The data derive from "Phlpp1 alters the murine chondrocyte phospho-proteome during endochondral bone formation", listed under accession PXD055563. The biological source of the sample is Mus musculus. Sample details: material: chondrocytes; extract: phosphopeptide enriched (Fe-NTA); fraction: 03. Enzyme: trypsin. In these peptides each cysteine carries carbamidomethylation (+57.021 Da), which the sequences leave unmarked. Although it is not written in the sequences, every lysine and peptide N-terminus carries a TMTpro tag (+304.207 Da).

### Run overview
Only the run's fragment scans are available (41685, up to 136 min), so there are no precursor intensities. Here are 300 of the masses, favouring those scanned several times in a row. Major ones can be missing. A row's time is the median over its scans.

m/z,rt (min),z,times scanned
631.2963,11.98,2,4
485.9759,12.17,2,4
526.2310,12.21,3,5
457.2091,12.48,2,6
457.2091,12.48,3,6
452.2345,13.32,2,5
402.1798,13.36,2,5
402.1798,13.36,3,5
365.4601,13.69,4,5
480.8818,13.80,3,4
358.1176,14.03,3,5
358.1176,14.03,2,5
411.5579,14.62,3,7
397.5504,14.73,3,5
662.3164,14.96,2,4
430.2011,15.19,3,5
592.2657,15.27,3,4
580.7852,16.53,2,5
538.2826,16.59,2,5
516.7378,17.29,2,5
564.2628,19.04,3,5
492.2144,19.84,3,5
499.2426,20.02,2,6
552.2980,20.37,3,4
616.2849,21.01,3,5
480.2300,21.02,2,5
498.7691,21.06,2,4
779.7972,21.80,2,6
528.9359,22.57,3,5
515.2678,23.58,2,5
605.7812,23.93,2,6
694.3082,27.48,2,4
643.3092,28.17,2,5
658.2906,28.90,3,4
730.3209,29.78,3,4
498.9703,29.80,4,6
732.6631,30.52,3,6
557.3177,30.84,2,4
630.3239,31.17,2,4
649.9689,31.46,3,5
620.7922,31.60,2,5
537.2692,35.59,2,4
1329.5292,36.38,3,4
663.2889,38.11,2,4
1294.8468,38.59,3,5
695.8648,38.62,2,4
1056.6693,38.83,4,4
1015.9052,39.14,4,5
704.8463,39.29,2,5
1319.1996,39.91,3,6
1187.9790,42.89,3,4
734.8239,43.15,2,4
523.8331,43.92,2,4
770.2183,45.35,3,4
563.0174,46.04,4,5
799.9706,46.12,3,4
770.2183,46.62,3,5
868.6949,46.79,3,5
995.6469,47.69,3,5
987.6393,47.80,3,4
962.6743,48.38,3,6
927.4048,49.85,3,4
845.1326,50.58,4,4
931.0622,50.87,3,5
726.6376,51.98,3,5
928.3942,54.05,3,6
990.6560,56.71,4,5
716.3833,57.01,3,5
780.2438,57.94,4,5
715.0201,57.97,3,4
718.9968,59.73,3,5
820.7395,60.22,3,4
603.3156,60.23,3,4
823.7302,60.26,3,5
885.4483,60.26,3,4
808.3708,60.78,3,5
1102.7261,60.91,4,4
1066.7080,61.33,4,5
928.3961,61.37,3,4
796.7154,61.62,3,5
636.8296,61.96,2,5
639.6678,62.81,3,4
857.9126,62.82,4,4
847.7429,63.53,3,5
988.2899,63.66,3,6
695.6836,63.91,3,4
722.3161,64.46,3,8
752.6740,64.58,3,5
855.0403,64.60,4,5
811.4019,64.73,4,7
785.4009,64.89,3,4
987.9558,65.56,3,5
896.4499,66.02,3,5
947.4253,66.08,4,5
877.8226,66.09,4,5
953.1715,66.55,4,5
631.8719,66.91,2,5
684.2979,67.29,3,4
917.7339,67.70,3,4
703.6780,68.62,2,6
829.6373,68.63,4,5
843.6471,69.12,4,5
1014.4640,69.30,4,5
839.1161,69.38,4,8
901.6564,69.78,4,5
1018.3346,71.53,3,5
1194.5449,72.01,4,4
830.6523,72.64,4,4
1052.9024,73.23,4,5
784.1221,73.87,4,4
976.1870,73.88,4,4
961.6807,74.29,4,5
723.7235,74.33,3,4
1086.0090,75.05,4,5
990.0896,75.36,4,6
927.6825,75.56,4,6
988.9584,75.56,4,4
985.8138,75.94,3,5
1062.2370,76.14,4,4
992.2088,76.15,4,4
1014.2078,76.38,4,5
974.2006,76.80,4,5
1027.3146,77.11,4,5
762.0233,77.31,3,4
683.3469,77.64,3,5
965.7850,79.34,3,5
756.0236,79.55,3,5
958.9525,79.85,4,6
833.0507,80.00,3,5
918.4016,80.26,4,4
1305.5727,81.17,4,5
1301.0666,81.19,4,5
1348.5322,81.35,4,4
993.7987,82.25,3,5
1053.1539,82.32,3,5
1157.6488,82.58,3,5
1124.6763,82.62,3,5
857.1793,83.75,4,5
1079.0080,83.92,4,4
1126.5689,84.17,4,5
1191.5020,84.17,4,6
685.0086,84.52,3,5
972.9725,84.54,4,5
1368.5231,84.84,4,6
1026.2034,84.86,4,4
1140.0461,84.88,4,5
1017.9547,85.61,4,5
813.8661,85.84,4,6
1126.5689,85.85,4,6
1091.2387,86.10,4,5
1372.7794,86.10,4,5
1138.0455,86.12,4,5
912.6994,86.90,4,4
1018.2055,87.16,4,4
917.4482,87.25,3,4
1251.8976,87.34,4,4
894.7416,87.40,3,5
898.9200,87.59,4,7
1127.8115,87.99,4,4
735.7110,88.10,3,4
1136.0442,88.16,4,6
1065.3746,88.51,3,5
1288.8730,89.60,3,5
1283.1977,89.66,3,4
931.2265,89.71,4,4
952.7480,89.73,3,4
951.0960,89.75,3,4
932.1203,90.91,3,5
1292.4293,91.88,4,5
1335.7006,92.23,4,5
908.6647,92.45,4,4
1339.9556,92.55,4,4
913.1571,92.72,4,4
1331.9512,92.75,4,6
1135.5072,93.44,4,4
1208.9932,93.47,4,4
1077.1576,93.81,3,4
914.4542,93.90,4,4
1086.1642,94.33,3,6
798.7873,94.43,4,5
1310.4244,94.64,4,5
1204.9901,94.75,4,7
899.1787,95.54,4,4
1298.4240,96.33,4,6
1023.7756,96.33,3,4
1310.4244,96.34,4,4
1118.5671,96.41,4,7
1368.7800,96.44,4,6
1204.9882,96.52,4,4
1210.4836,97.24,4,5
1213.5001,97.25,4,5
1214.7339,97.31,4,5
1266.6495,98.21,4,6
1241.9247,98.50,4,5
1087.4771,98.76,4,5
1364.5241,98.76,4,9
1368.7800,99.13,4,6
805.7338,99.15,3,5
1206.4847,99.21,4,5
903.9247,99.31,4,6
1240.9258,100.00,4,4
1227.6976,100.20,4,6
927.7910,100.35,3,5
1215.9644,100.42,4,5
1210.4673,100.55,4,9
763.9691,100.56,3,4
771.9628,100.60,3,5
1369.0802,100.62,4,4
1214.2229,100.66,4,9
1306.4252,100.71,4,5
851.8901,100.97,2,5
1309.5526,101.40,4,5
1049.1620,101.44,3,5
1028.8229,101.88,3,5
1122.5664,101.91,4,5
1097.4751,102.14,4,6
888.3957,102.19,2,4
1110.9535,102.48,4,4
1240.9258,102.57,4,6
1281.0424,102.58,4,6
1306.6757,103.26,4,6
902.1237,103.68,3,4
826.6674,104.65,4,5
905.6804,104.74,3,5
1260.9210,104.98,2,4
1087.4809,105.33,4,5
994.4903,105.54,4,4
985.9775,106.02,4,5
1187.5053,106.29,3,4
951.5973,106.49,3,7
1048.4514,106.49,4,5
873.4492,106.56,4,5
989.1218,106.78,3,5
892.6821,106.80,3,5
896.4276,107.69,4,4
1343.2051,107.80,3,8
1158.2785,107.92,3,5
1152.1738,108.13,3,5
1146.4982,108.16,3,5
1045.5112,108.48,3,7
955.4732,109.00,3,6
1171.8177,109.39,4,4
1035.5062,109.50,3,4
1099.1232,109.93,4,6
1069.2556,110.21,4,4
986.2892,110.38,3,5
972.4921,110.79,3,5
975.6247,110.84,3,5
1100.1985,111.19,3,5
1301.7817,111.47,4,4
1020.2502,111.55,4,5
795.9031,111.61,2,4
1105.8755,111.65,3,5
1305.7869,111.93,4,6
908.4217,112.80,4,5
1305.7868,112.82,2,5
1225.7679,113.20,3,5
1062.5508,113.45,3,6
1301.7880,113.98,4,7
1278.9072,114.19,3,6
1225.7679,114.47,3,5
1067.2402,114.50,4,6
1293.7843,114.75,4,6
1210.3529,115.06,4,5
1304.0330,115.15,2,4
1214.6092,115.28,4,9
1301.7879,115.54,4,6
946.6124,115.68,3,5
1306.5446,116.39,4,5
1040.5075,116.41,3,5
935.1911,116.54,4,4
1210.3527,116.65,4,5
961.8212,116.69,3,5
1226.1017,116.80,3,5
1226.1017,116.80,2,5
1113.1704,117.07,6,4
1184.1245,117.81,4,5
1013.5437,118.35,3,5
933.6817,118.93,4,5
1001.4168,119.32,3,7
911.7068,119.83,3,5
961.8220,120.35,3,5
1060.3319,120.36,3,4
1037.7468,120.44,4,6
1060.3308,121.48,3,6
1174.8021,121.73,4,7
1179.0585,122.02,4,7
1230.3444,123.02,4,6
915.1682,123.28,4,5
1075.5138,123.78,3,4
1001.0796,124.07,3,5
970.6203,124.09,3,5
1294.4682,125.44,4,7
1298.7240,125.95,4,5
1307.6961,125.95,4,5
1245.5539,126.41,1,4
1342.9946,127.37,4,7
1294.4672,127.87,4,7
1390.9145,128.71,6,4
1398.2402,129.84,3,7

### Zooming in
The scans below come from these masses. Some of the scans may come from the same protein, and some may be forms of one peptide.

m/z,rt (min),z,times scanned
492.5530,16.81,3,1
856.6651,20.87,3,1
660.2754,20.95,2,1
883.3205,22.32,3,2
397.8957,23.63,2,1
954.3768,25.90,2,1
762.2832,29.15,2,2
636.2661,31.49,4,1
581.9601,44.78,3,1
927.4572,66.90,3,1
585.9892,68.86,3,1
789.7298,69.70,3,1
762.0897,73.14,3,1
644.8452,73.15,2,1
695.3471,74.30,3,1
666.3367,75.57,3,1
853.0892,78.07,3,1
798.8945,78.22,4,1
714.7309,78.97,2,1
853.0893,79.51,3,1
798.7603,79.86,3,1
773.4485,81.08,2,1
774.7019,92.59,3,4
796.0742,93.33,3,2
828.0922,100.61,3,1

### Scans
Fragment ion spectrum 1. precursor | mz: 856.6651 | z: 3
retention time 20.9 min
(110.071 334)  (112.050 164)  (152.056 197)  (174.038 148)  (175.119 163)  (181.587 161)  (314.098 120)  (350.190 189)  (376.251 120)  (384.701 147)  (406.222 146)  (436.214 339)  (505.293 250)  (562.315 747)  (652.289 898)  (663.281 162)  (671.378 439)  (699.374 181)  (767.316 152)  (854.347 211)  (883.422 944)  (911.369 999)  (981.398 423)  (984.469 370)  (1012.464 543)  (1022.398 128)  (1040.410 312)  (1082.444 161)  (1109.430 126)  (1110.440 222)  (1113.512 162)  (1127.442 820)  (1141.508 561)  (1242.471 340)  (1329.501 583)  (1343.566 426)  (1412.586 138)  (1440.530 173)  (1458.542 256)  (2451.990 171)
Top candidate: AEGHS[+79.9663]DEESDSEGSDSESSSR
Certainty: 99%
Close rivals: none
What each peak is:
H immonium 110.071
y1 175.119
b4(2+) 350.190
b1 376.251
b5-H3PO4(2+) 384.701
y4 436.214
b2 505.293
b3 562.315
y6 652.289
a4 671.378
b4 699.374
y7 767.316
y8 854.347
b6-H3PO4 883.422
y9 911.369
b6 981.398
b7-H3PO4 1012.464
y10-H2O 1022.398
y10 1040.410
a7 1082.444
y11-H2O 1109.430
b7 1110.440
y11 1127.442
b8-H3PO4 1141.508
y12 1242.471
y13 1329.501
b10-H3PO4 1343.566
y14-H2O 1440.530
y14 1458.542

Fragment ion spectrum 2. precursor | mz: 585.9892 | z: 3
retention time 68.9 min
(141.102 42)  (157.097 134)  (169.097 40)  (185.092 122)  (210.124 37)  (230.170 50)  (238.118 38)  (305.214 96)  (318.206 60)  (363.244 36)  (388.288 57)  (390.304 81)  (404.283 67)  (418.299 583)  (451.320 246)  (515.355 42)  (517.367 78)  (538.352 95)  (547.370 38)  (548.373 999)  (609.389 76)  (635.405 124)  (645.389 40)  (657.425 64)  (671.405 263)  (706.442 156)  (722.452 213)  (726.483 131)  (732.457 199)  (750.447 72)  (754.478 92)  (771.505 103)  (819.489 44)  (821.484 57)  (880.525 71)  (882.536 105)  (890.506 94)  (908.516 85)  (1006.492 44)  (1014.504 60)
Top candidate: LPSS[+79.9663]PASPSPK
Certainty: 80%
Close rivals: LPS[+79.9663]SPASPSPK - 15%
What each peak is for the leading candidate:
internal PA-CO 141.102
internal PS-CO 157.097
internal PA 169.097
internal PS 185.092
intact tag 305.214
y3(2+) 318.206
a1 390.304
b1 418.299
y1 451.320
b2 515.355
y2 548.373
y3 635.405
b4-H3PO4 671.405
y4 732.457
y5 819.489
b7-H2O 1006.492

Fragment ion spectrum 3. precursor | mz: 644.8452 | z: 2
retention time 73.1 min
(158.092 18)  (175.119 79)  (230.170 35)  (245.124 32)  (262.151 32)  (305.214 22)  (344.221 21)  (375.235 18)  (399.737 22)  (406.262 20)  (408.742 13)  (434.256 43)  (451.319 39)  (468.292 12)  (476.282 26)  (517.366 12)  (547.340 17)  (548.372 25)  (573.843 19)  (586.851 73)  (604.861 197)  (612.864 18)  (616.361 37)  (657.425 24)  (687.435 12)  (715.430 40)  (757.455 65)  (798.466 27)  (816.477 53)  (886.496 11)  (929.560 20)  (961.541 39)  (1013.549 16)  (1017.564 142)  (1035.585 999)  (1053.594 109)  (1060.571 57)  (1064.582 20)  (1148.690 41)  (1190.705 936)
Top candidate: ELS[+79.9663]VTISR
Certainty: 90%
Close rivals: none
What each peak is:
y1-NH3 158.092
y1 175.119
y2-NH3 245.124
y2 262.151
intact tag 305.214
y3 375.235
a1 406.262
b1 434.256
y4 476.282
b2 547.340
b3-H3PO4 616.361
b4-H3PO4 715.430
y7-H3PO4 757.455
b5-H3PO4 816.477
b6-H3PO4 929.560

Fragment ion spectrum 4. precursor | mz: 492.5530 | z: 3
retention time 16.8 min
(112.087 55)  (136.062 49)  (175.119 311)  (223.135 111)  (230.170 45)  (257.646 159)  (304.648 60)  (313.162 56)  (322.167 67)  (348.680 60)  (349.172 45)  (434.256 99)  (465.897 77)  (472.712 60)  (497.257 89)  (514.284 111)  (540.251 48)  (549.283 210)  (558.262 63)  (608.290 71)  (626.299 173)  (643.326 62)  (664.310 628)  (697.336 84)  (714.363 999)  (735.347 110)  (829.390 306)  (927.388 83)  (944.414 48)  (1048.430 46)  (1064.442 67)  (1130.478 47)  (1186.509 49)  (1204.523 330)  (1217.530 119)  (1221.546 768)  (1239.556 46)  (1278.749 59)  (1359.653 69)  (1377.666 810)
Top candidate: EDDAES[+79.9663]GGRR
Certainty: 99%
Close rivals: none
What each peak is:
R-NH3 immonium 112.087
y1 175.119
y4(2+) 223.135
y5-H3PO4(2+) 257.646
y6-H3PO4(2+) 322.167
b1 434.256
y9-H3PO4(2+) 472.712
y5-H3PO4 514.284
b2 549.283
y6-H3PO4 643.326
b3 664.310
y7-H3PO4 714.363
b4 735.347
y8-H3PO4 829.390
y9-H3PO4 944.414

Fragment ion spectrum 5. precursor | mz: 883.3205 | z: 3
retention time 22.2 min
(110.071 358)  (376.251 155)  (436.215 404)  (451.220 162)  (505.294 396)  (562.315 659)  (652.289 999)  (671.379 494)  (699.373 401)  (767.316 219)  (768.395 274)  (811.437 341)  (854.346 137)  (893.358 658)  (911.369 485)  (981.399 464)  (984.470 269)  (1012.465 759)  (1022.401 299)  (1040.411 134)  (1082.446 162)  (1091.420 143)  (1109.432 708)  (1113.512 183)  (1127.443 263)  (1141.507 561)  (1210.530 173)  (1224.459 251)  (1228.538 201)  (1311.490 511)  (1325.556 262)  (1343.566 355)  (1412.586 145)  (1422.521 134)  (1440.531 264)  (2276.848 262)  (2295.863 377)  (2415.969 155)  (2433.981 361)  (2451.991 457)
Relative to scan 1, this peptide measures about 79.97 Da heavier. The peaks in common include that scan's b4, b6, y4, y6, y7, y8, y9 and y10.
Top candidate: AEGHS[+79.9663]DEESDS[+79.9663]EGSDSESSSR
Certainty: 99%
Close rivals: none
What each peak is:
H immonium 110.071
b1 376.251
y4 436.215
b2 505.294
b3 562.315
y6 652.289
a4 671.379
b4 699.373
y7 767.316
b5-H3PO4 768.395
y8 854.346
y9-H2O 893.358
y9 911.369
b6 981.399
b7-H3PO4 1012.465
y10-H2O 1022.401
y10 1040.411
y11-H3PO4 1109.432
b8-H3PO4 1141.507
y12-H3PO4 1224.459
b9-H3PO4 1228.538
y13-H3PO4 1311.490
b10-H3PO4 1343.566
y14-H3PO4 1440.531

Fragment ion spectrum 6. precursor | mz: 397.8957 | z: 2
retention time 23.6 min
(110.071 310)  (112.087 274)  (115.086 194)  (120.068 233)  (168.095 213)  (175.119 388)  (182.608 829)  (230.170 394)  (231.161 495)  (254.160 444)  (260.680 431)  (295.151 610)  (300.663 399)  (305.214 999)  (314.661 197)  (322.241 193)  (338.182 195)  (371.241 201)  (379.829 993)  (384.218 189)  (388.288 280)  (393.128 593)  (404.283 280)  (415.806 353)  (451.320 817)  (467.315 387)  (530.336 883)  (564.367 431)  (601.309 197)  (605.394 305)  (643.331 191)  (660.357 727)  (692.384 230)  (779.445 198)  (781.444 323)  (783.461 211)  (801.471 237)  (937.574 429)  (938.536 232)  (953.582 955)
Top candidate: unassigned

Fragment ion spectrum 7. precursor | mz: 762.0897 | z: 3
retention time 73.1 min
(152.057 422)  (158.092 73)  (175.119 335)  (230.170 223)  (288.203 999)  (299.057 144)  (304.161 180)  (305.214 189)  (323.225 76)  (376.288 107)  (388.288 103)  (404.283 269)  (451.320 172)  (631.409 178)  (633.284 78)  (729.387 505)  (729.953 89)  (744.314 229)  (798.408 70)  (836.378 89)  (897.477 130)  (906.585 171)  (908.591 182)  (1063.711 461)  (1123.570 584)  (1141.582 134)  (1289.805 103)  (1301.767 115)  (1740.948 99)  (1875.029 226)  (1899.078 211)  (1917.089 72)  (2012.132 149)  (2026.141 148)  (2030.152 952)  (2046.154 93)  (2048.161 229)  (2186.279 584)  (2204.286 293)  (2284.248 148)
Top candidate: VQVKPEVS[+79.9663]PTQDIR
Certainty: 99%
Close rivals: none
What each peak is:
y1-NH3 158.092
y1 175.119
y2 288.203
intact tag 305.214
a1 376.288
b1 404.283
b3 631.409
y6 729.387
y7-H3PO4 798.408
y8-H3PO4 897.477
b4 1063.711
y10-H3PO4 1123.570
b6 1289.805
b12-H3PO4 1899.078
parent 2284.248

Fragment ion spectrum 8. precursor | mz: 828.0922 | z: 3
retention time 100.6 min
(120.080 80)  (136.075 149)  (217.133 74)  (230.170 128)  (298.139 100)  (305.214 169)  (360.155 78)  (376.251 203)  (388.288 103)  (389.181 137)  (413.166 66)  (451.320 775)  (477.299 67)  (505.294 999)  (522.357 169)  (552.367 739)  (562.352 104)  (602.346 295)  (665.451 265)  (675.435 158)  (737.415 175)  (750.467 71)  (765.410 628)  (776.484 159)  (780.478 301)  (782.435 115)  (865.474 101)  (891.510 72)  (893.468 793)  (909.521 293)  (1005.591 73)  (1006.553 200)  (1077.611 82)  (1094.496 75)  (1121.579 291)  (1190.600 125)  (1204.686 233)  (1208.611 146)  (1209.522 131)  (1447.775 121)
Top candidate: AEPYQLDSVS[+79.9663]VEDLTK
Certainty: 98%
Close rivals: none
What each peak is:
Y immonium 136.075
intact tag 305.214
b1 376.251
internal PYQ 389.181
y1 451.320
a2 477.299
b2 505.294
y2 552.367
b3 602.346
y3 665.451
a4 737.415
b4 765.410
y4 780.478
a5 865.474
y5-H2O 891.510
b5 893.468
y5 909.521
b6 1006.553
y7-H3PO4 1077.611
b7 1121.579
b8-H2O 1190.600
b8 1208.611

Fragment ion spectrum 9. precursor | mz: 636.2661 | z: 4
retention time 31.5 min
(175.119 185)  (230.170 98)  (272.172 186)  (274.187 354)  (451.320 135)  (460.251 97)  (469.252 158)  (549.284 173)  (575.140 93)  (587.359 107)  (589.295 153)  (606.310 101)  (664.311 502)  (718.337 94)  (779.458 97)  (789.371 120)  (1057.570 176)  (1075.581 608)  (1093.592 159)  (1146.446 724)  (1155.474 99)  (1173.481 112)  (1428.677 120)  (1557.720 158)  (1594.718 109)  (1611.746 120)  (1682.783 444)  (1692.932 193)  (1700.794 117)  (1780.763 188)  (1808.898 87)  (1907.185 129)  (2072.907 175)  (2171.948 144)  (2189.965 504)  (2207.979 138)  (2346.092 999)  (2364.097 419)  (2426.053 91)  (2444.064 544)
Compared with scan 4, the neutral mass is about 1066.40 Da heavier. The peaks in common include scan 4's b2, b3 and y1.
Top candidate: EDDAES[+79.9663]GGRRS[+79.9663]EAEEGEVR
Certainty: 90%
Close rivals: none
What each peak is:
y1 175.119
y2 274.187
y4 460.251
b2 549.284
y5 589.295
b3 664.311
y6 718.337
y7 789.371
y16-H3PO4 1780.763

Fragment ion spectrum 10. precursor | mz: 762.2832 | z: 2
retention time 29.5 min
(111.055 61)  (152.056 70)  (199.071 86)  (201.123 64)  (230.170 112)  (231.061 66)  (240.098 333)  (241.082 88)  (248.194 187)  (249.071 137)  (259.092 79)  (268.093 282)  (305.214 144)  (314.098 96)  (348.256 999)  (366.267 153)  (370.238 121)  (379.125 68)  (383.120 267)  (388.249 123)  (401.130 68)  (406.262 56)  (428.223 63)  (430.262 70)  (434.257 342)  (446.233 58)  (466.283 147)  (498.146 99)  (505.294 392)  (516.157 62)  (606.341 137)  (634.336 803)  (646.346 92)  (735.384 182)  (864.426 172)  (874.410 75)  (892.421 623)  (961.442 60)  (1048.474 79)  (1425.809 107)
Top candidate: EAEEESS[+79.9663]EDD
Certainty: 50%
Close rivals: EAEEES[+79.9663]SEDD - 45%
What each peak is for the leading candidate:
y2-H2O 231.061
y2 249.071
intact tag 305.214
a1 406.262
b1 434.257
b2 505.294
a3 606.341
b3 634.336
a5 864.426
b5-H2O 874.410
b5 892.421
b6-H2O 961.442
b7-H3PO4 1048.474

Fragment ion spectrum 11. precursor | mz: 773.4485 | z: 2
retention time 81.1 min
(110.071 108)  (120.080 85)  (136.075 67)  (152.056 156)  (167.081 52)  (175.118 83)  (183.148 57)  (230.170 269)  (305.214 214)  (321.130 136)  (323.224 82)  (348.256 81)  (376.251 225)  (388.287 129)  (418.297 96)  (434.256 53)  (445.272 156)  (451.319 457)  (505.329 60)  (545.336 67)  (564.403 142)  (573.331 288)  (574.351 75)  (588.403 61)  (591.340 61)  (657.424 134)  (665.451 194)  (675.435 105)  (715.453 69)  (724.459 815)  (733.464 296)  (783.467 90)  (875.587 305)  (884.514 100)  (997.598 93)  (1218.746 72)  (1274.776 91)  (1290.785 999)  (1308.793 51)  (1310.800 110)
Top candidate: AS[+79.9663]QPLTLK
Certainty: 65%
Close rivals: none
What each peak is:
intact tag 305.214
a1 348.256
b1 376.251
b2-H3PO4 445.272
y1 451.319
y2 564.403
b3-H3PO4 573.331
y3 665.451
parent-H3PO4(2+) 724.459
b5-H3PO4 783.467
y5 875.587
b6-H3PO4 884.514
b7-H3PO4 997.598

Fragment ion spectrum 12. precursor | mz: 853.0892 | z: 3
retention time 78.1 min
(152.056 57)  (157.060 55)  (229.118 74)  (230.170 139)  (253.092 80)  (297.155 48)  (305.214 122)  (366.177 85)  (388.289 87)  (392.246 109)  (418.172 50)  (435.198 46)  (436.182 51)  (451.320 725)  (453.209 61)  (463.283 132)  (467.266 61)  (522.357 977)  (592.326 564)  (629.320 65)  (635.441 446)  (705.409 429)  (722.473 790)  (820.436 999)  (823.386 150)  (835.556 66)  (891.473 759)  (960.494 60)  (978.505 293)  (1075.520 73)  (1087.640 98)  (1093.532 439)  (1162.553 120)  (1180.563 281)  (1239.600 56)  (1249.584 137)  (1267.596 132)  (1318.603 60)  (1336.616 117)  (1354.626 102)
Top candidate: SAELDASDSSSSS[+79.9663]NLSLAK
Certainty: 55%
Close rivals: SAELDASDSSSS[+79.9663]SNLSLAK - 35%; SAELDASDSSS[+79.9663]SSNLSLAK - 5%
What each peak is for the leading candidate:
internal LD 229.118
intact tag 305.214
b1 392.246
y1 451.320
b2 463.283
y2 522.357
b3 592.326
y3 635.441
b4 705.409
y4 722.473
b5 820.436
y5 835.556
b6 891.473
b7-H2O 960.494
b7 978.505
b8-H2O 1075.520
b8 1093.532
b9-H2O 1162.553
b9 1180.563
a10 1239.600
b10-H2O 1249.584
b10 1267.596
b11-H2O 1336.616
b11 1354.626

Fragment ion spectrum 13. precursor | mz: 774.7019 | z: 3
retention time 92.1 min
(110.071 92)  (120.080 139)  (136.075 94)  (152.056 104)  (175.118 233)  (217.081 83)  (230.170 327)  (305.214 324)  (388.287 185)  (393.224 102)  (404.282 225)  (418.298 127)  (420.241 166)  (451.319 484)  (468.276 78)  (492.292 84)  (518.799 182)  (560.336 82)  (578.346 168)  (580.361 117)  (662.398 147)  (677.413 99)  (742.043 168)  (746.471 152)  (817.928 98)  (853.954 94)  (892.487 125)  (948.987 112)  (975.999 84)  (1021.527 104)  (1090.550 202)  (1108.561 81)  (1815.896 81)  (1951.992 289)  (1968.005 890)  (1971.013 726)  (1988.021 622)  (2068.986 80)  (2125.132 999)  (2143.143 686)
Top candidate: DKS[+79.9663]DS[+79.9663]ETEGLVFAR
Certainty: 99%
Close rivals: none
What each peak is:
F immonium 120.080
y1 175.118
intact tag 305.214
y3 393.224
b1 420.241
y4 492.292
b4-H3PO4(2+) 518.799
y6 662.398
parent-H3PO4(3+) 742.043
y8 892.487
y9 1021.527
y10-H3PO4 1090.550

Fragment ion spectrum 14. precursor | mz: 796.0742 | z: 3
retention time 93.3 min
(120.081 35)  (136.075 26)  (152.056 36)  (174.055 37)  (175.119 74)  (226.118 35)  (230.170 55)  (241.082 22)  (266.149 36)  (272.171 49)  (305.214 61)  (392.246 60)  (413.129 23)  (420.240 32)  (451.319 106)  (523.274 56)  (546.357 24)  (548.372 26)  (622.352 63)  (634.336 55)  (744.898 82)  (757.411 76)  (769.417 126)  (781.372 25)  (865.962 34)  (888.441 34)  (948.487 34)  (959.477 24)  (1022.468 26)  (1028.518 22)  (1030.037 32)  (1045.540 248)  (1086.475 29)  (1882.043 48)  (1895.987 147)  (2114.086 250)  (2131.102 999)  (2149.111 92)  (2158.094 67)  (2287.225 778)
Top candidate: SPS[+79.9663]LESLSRPPSLGFGNTR
Certainty: 85%
Close rivals: S[+79.9663]PSLESLSRPPSLGFGNTR - 5%
What each peak is for the leading candidate:
F immonium 120.081
y1 175.119
intact tag 305.214
b1 392.246
y10(2+) 523.274
b9-H3PO4(2+) 622.352
y14(2+) 744.898
y16(2+) 865.962
b14-NH3(2+) 888.441
y9 948.487
y10-NH3 1028.518
y10 1045.540

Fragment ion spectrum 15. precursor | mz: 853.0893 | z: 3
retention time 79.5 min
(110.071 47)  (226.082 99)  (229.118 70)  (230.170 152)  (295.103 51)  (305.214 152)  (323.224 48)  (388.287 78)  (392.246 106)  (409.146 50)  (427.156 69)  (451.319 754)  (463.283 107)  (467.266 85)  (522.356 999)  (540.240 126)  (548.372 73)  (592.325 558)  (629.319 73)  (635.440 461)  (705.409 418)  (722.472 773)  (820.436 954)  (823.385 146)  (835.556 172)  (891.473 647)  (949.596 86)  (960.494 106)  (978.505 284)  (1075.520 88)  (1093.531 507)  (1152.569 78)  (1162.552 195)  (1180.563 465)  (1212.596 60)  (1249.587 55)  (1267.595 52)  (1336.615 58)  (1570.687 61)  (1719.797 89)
Top candidate: SAELDASDSSSSS[+79.9663]NLSLAK
Certainty: 35%
Close rivals: SAELDASDSSS[+79.9663]SSNLSLAK - 30%; SAELDASDSSSS[+79.9663]SNLSLAK - 25%
What each peak is for the leading candidate:
internal LD 229.118
intact tag 305.214
b1 392.246
y1 451.319
b2 463.283
y2 522.356
b3 592.325
y3 635.440
b4 705.409
y4 722.472
b5 820.436
y5 835.556
b6 891.473
y6 949.596
b7-H2O 960.494
b7 978.505
b8-H2O 1075.520
b8 1093.531
a9 1152.569
b9-H2O 1162.552
b9 1180.563
b10-H2O 1249.587
b10 1267.595
b11-H2O 1336.615
y14-H2O 1719.797

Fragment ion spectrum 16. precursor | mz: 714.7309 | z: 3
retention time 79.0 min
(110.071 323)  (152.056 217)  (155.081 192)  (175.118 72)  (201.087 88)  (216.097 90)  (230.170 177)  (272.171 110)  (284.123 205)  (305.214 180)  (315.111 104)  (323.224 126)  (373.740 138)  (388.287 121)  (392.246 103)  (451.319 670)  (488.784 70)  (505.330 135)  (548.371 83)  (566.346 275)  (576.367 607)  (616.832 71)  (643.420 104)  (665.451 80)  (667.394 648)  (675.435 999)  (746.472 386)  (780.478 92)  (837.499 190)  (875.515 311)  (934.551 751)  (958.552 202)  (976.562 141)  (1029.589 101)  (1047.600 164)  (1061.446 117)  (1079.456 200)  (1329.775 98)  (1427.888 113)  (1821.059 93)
Top candidate: SIAVAETACPGITDK picked at isotope +1
Certainty: 99%
Close rivals: none
What each peak is:
internal PG 155.081
internal AE 201.087
intact tag 305.214
internal CPG 315.111
b1 392.246
y1 451.319
b2 505.330
a3 548.371
y2 566.346
b3 576.367
y3 667.394
b4 675.435
b5 746.472
y4 780.478
y5 837.499
b6 875.515
y6 934.551
b7-H2O 958.552
b7 976.562
b8-H2O 1029.589
b8 1047.600

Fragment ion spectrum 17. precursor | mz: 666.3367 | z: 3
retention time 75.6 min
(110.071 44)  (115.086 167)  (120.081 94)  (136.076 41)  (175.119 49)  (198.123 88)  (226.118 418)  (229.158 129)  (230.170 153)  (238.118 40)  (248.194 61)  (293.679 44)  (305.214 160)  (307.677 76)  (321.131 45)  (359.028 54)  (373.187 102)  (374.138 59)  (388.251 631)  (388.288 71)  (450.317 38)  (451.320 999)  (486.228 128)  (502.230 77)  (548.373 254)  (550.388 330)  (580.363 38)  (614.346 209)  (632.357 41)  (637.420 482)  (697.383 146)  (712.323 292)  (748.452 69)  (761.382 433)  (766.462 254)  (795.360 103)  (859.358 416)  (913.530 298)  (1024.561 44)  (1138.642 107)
Top candidate: T[+79.9663]PEM[+15.9949]PQFESVK
Certainty: 99%
Close rivals: none
What each peak is:
F immonium 120.081
internal PQ-CO 198.123
internal PQ 226.118
intact tag 305.214
internal PQF 373.187
internal PEM[+15.9949] 374.138
y1 451.320
b1 486.228
internal PQFE 502.230
y2 550.388
b3-H3PO4 614.346
y3 637.420
b3 712.323
y4-H2O 748.452
b4-H3PO4 761.382
y4 766.462
b4-CH4SO 795.360
b4 859.358
y5 913.530
y6-NH3 1024.561
y7 1138.642

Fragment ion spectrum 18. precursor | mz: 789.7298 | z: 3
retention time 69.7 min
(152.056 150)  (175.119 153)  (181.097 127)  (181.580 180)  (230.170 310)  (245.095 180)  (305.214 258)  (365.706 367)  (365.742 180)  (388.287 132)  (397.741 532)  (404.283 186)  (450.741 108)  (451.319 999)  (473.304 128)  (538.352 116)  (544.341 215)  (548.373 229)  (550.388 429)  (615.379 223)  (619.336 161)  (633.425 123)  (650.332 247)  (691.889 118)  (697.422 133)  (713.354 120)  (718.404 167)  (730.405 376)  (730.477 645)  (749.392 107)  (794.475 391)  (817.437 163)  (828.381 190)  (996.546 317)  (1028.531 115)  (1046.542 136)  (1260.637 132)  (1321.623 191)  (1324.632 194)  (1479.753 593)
Top candidate: VS[+79.9663]AADSTQVDGGTPM[+15.9949]VK
Certainty: 99%
Close rivals: none
What each peak is:
internal PM[+15.9949] 245.095
intact tag 305.214
y4-CH4SO(2+) 365.742
y4(2+) 397.741
b1 404.283
y1 451.319
b2-H3PO4 473.304
b3-H3PO4 544.341
y2 550.388
b4-H3PO4 615.379
y3-CH4SO 633.425
y3 697.422
b4 713.354
b5-H3PO4 730.405
y4-CH4SO 730.477
y4 794.475
b6-H3PO4 817.437
b5 828.381
b8-H3PO4 1046.542
b10-H3PO4 1260.637

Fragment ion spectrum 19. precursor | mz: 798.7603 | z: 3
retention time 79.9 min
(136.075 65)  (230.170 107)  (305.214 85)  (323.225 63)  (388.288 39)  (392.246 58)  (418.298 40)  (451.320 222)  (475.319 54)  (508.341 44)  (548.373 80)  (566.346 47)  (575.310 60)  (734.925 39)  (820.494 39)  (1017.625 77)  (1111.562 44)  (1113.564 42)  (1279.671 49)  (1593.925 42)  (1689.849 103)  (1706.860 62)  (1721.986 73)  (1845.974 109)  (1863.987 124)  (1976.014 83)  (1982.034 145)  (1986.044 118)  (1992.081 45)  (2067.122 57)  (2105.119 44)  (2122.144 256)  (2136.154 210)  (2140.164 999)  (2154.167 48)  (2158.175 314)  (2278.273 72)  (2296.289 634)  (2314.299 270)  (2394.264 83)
Top candidate: SNS[+79.9663]QSYIGRPIQLDK
Certainty: 80%
Close rivals: SNSQS[+79.9663]YIGRPIQLDK - 5%
What each peak is for the leading candidate:
Y immonium 136.075
intact tag 305.214
b1 392.246
y1 451.320
y2 566.346
b3-H3PO4 575.310
y6 1017.625
b9-H3PO4 1279.671
y11 1593.925
y12 1721.986
b14-H3PO4 1845.974
parent 2394.264

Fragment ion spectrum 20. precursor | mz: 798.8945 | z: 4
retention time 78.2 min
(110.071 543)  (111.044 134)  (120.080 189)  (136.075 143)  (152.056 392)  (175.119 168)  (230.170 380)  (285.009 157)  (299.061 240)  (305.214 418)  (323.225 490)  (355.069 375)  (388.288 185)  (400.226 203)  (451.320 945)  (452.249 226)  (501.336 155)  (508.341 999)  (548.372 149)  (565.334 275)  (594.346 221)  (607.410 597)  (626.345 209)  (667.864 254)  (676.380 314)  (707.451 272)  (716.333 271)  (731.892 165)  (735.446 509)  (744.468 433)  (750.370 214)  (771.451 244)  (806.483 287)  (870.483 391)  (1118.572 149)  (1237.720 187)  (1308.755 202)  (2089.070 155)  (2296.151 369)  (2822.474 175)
Top candidate: not identified

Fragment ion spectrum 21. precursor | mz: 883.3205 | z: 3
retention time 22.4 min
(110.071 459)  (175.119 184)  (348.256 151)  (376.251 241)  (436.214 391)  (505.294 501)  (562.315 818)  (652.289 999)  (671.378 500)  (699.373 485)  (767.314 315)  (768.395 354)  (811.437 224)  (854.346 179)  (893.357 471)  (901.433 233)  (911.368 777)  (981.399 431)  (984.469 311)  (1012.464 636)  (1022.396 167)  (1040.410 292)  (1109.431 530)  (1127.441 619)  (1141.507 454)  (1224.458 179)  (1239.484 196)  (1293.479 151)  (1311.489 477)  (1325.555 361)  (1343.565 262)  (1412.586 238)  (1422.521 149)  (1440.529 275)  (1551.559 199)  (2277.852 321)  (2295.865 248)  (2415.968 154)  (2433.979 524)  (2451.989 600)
Same precursor as scan 5 and at about the same time. Recurring here: that scan's b4, b6, y4, y6, y7, y8, y9 and y10.
Top candidate: AEGHS[+79.9663]DEESDS[+79.9663]EGSDSESSSR
Certainty: 98%
Close rivals: none
What each peak is:
H immonium 110.071
y1 175.119
a1 348.256
b1 376.251
y4 436.214
b2 505.294
b3 562.315
y6 652.289
a4 671.378
b4 699.373
y7 767.314
b5-H3PO4 768.395
y8 854.346
y9-H2O 893.357
y9 911.368
b6 981.399
b7-H3PO4 1012.464
y10-H2O 1022.396
y10 1040.410
y11-H3PO4 1109.431
b8-H3PO4 1141.507
y12-H3PO4 1224.458
b8 1239.484
y13-H3PO4 1311.489
b10-H3PO4 1343.565
y14-H3PO4 1440.529

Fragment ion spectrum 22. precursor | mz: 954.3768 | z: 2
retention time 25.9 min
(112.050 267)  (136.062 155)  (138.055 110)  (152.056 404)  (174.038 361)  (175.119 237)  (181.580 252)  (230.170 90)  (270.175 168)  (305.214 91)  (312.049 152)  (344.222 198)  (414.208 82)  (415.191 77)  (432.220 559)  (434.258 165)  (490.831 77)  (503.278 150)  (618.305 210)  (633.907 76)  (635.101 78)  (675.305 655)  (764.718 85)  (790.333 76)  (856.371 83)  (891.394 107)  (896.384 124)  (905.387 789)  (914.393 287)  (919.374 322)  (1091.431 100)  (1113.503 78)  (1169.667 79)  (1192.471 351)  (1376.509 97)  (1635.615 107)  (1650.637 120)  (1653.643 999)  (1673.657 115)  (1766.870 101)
Top candidate: ES[+79.9663]DTGDEDQDQER
Certainty: 99%
Close rivals: none
What each peak is:
y1 175.119
intact tag 305.214
y3-H2O 414.208
y3-NH3 415.191
y3 432.220
b1 434.258
b2-H3PO4 503.278
b3-H3PO4 618.305
y5 675.305
y6 790.333
b6-H3PO4 891.394
parent-H3PO4(2+) 905.387
y7 919.374
y9 1091.431
y10 1192.471
y12-H3PO4 1376.509

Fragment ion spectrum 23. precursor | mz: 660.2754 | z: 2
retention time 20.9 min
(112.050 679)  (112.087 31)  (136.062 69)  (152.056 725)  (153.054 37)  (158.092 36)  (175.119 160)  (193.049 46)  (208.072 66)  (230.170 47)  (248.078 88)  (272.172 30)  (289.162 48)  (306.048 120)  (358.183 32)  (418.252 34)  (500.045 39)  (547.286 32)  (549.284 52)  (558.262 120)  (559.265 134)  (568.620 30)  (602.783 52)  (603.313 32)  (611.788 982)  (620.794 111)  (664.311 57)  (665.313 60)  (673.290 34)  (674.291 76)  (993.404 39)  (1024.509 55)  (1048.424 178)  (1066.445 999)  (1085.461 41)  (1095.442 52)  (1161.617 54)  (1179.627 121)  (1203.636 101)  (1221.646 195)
Against scan 4, the neutral mass is about 156.10 Da lighter. Recurring here: that scan's b2, b3 and y1.
Top candidate: EDDAES[+79.9663]GGR
Certainty: 90%
Close rivals: none
What each peak is:
R-NH3 immonium 112.087
y1-NH3 158.092
y1 175.119
y3 289.162
y4-H3PO4 358.183
b2 549.284
y6-H3PO4 558.262
b3 664.311
y7-H3PO4 673.290

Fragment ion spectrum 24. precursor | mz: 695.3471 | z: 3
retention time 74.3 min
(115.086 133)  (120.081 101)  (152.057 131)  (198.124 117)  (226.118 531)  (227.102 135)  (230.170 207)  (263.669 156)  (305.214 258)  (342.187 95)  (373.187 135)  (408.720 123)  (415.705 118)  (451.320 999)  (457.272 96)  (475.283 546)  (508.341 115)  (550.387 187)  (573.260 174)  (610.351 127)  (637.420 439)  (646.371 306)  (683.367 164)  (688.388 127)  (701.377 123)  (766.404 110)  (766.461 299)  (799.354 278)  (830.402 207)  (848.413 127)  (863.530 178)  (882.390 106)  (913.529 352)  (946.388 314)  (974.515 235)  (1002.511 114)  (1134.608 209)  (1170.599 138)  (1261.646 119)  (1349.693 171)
Against scan 17, the neutral mass is about 87.03 Da heavier. Shared peaks include that scan's y1, y2, y3, y4 and y5. Shifted by that mass: that scan's b1 to 573.260 (b2 here), b3 to 799.354 (b4 here), b4 to 946.388 (b5 here).
Top candidate: ST[+79.9663]PEM[+15.9949]PQFESVK
Certainty: 70%
Close rivals: S[+79.9663]TPEM[+15.9949]PQFESVK - 30%
What each peak is for the leading candidate:
F immonium 120.081
internal PQ-CO 198.124
internal PQ 226.118
internal PE 227.102
intact tag 305.214
internal PQF 373.187
y1 451.320
y5(2+) 457.272
b2-H3PO4 475.283
y2 550.387
b2 573.260
y3 637.420
b4-H3PO4 701.377
y4 766.461
b4 799.354
b5-H3PO4 848.413
b5-CH4SO 882.390
y5 913.529
b5 946.388

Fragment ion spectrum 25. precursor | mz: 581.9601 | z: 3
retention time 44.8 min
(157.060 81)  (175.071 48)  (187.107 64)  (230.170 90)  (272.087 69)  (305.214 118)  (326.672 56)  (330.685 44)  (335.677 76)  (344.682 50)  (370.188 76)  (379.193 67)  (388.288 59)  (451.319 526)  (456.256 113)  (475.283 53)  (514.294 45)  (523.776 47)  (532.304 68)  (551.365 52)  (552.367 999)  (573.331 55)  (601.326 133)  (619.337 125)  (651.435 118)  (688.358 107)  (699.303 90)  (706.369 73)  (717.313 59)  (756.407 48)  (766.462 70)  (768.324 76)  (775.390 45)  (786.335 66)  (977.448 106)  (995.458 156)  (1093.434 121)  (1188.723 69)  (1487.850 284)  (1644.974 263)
Top candidate: TS[+79.9663]GSSSSDVTK
Certainty: 60%
Close rivals: T[+79.9663]SGSSSSDVTK - 35%
What each peak is for the leading candidate:
internal SS-H2O 157.060
internal SS 175.071
intact tag 305.214
y1 451.319
b2-H3PO4 475.283
b3-H3PO4 532.304
y2 552.367
b4-H3PO4 619.337
y3 651.435
b4-H2O 699.303
b5-H3PO4 706.369
b4 717.313
y4 766.462
b5-H2O 786.335
b8-H3PO4 995.458
b8 1093.434

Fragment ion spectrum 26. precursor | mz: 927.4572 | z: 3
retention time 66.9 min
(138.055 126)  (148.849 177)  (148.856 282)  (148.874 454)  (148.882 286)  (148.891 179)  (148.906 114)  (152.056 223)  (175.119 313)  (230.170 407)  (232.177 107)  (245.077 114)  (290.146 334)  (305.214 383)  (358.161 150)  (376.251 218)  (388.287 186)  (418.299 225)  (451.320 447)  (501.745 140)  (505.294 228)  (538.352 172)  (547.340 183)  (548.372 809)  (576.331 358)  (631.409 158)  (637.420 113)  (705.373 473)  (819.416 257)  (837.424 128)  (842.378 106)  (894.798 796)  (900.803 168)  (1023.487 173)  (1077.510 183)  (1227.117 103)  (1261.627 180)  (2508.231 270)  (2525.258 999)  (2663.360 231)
Top candidate: LETS[+79.9663]LQDRDQGGSQEDVSK
Certainty: 55%
Close rivals: LET[+79.9663]SLQDRDQGGSQEDVSK - 35%
What each peak is for the leading candidate:
intact tag 305.214
b1 418.299
y1 451.320
y2 538.352
b2 547.340
y3 637.420
b13-H3PO4(2+) 837.424
parent-H3PO4(3+) 894.798
b16-H3PO4(2+) 1023.487

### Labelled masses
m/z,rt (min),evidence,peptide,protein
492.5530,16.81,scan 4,EDDAES[+79.9663]GGRR,Epb41l1
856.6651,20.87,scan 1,AEGHS[+79.9663]DEESDSEGSDSESSSR,Stk26
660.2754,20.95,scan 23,EDDAES[+79.9663]GGR,Epb41l1
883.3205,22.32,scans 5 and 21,AEGHS[+79.9663]DEESDS[+79.9663]EGSDSESSSR,Stk26
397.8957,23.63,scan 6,unassigned,-
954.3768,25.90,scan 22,ES[+79.9663]DTGDEDQDQER,Epb41l1
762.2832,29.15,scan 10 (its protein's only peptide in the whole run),EAEEESS[+79.9663]EDD (site uncertain),Eif2b5 (rests on one peptide)
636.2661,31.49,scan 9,EDDAES[+79.9663]GGRRS[+79.9663]EAEEGEVR,Epb41l1
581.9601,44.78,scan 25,TS[+79.9663]GSSSSDVTK (site uncertain),Specc1
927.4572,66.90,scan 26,LETS[+79.9663]LQDRDQGGSQEDVSK (site uncertain),Epb41l1
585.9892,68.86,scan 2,LPSS[+79.9663]PASPSPK (site uncertain),Epb41l1
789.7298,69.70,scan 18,VS[+79.9663]AADSTQVDGGTPM[+15.9949]VK,Epb41l1
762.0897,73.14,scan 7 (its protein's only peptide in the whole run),VQVKPEVS[+79.9663]PTQDIR,Rbck1 (rests on one peptide)
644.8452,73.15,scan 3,ELS[+79.9663]VTISR,Specc1
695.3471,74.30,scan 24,ST[+79.9663]PEM[+15.9949]PQFESVK (site uncertain),Epb41l1
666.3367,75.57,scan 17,T[+79.9663]PEM[+15.9949]PQFESVK,Epb41l1
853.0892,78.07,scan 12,SAELDASDSSSSS[+79.9663]NLSLAK (site uncertain),Mark3
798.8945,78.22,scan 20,unassigned,-
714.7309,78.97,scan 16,SIAVAETACPGITDK picked at isotope +1,Stk26
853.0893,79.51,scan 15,SAELDASDSSSSS[+79.9663]NLSLAK (site uncertain),Mark3
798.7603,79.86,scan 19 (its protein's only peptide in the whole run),SNS[+79.9663]QSYIGRPIQLDK (site uncertain),Prkd1 (rests on one peptide)
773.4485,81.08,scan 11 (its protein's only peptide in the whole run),AS[+79.9663]QPLTLK (uncertain),"Rmi1, if the peptide is right (rests on one peptide)"
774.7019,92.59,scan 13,DKS[+79.9663]DS[+79.9663]ETEGLVFAR,Epb41l1
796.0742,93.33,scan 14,SPS[+79.9663]LESLSRPPSLGFGNTR (site uncertain),Specc1
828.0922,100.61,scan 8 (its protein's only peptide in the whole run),AEPYQLDSVS[+79.9663]VEDLTK,Tex16 (rests on one peptide)

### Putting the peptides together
- Scans 1, 5, 16 and 21: 2 peptides of Serine/threonine-protein kinase 26 (Stk26, Q99JT2). These scans cover residues 296-316 and 384-398 of its 416 residues.
- Scans 2, 4, 9, 13, 17, 18, 22, 23, 24 and 26: 10 peptides of Erythrocyte membrane protein band 4.1 like 1 (Epb41l1, E9PV14). These scans cover residues 455-473, 537-547, 1065-1083, 1254-1266, 1323-1336, 1361-1372 and 1397-1413 of its 1556 residues.
- Scans 3, 14 and 25: 3 peptides of Cytospin-B (Specc1, Q5SXY1). These scans cover residues 109-116, 310-320 and 912-930 of its 1067 residues.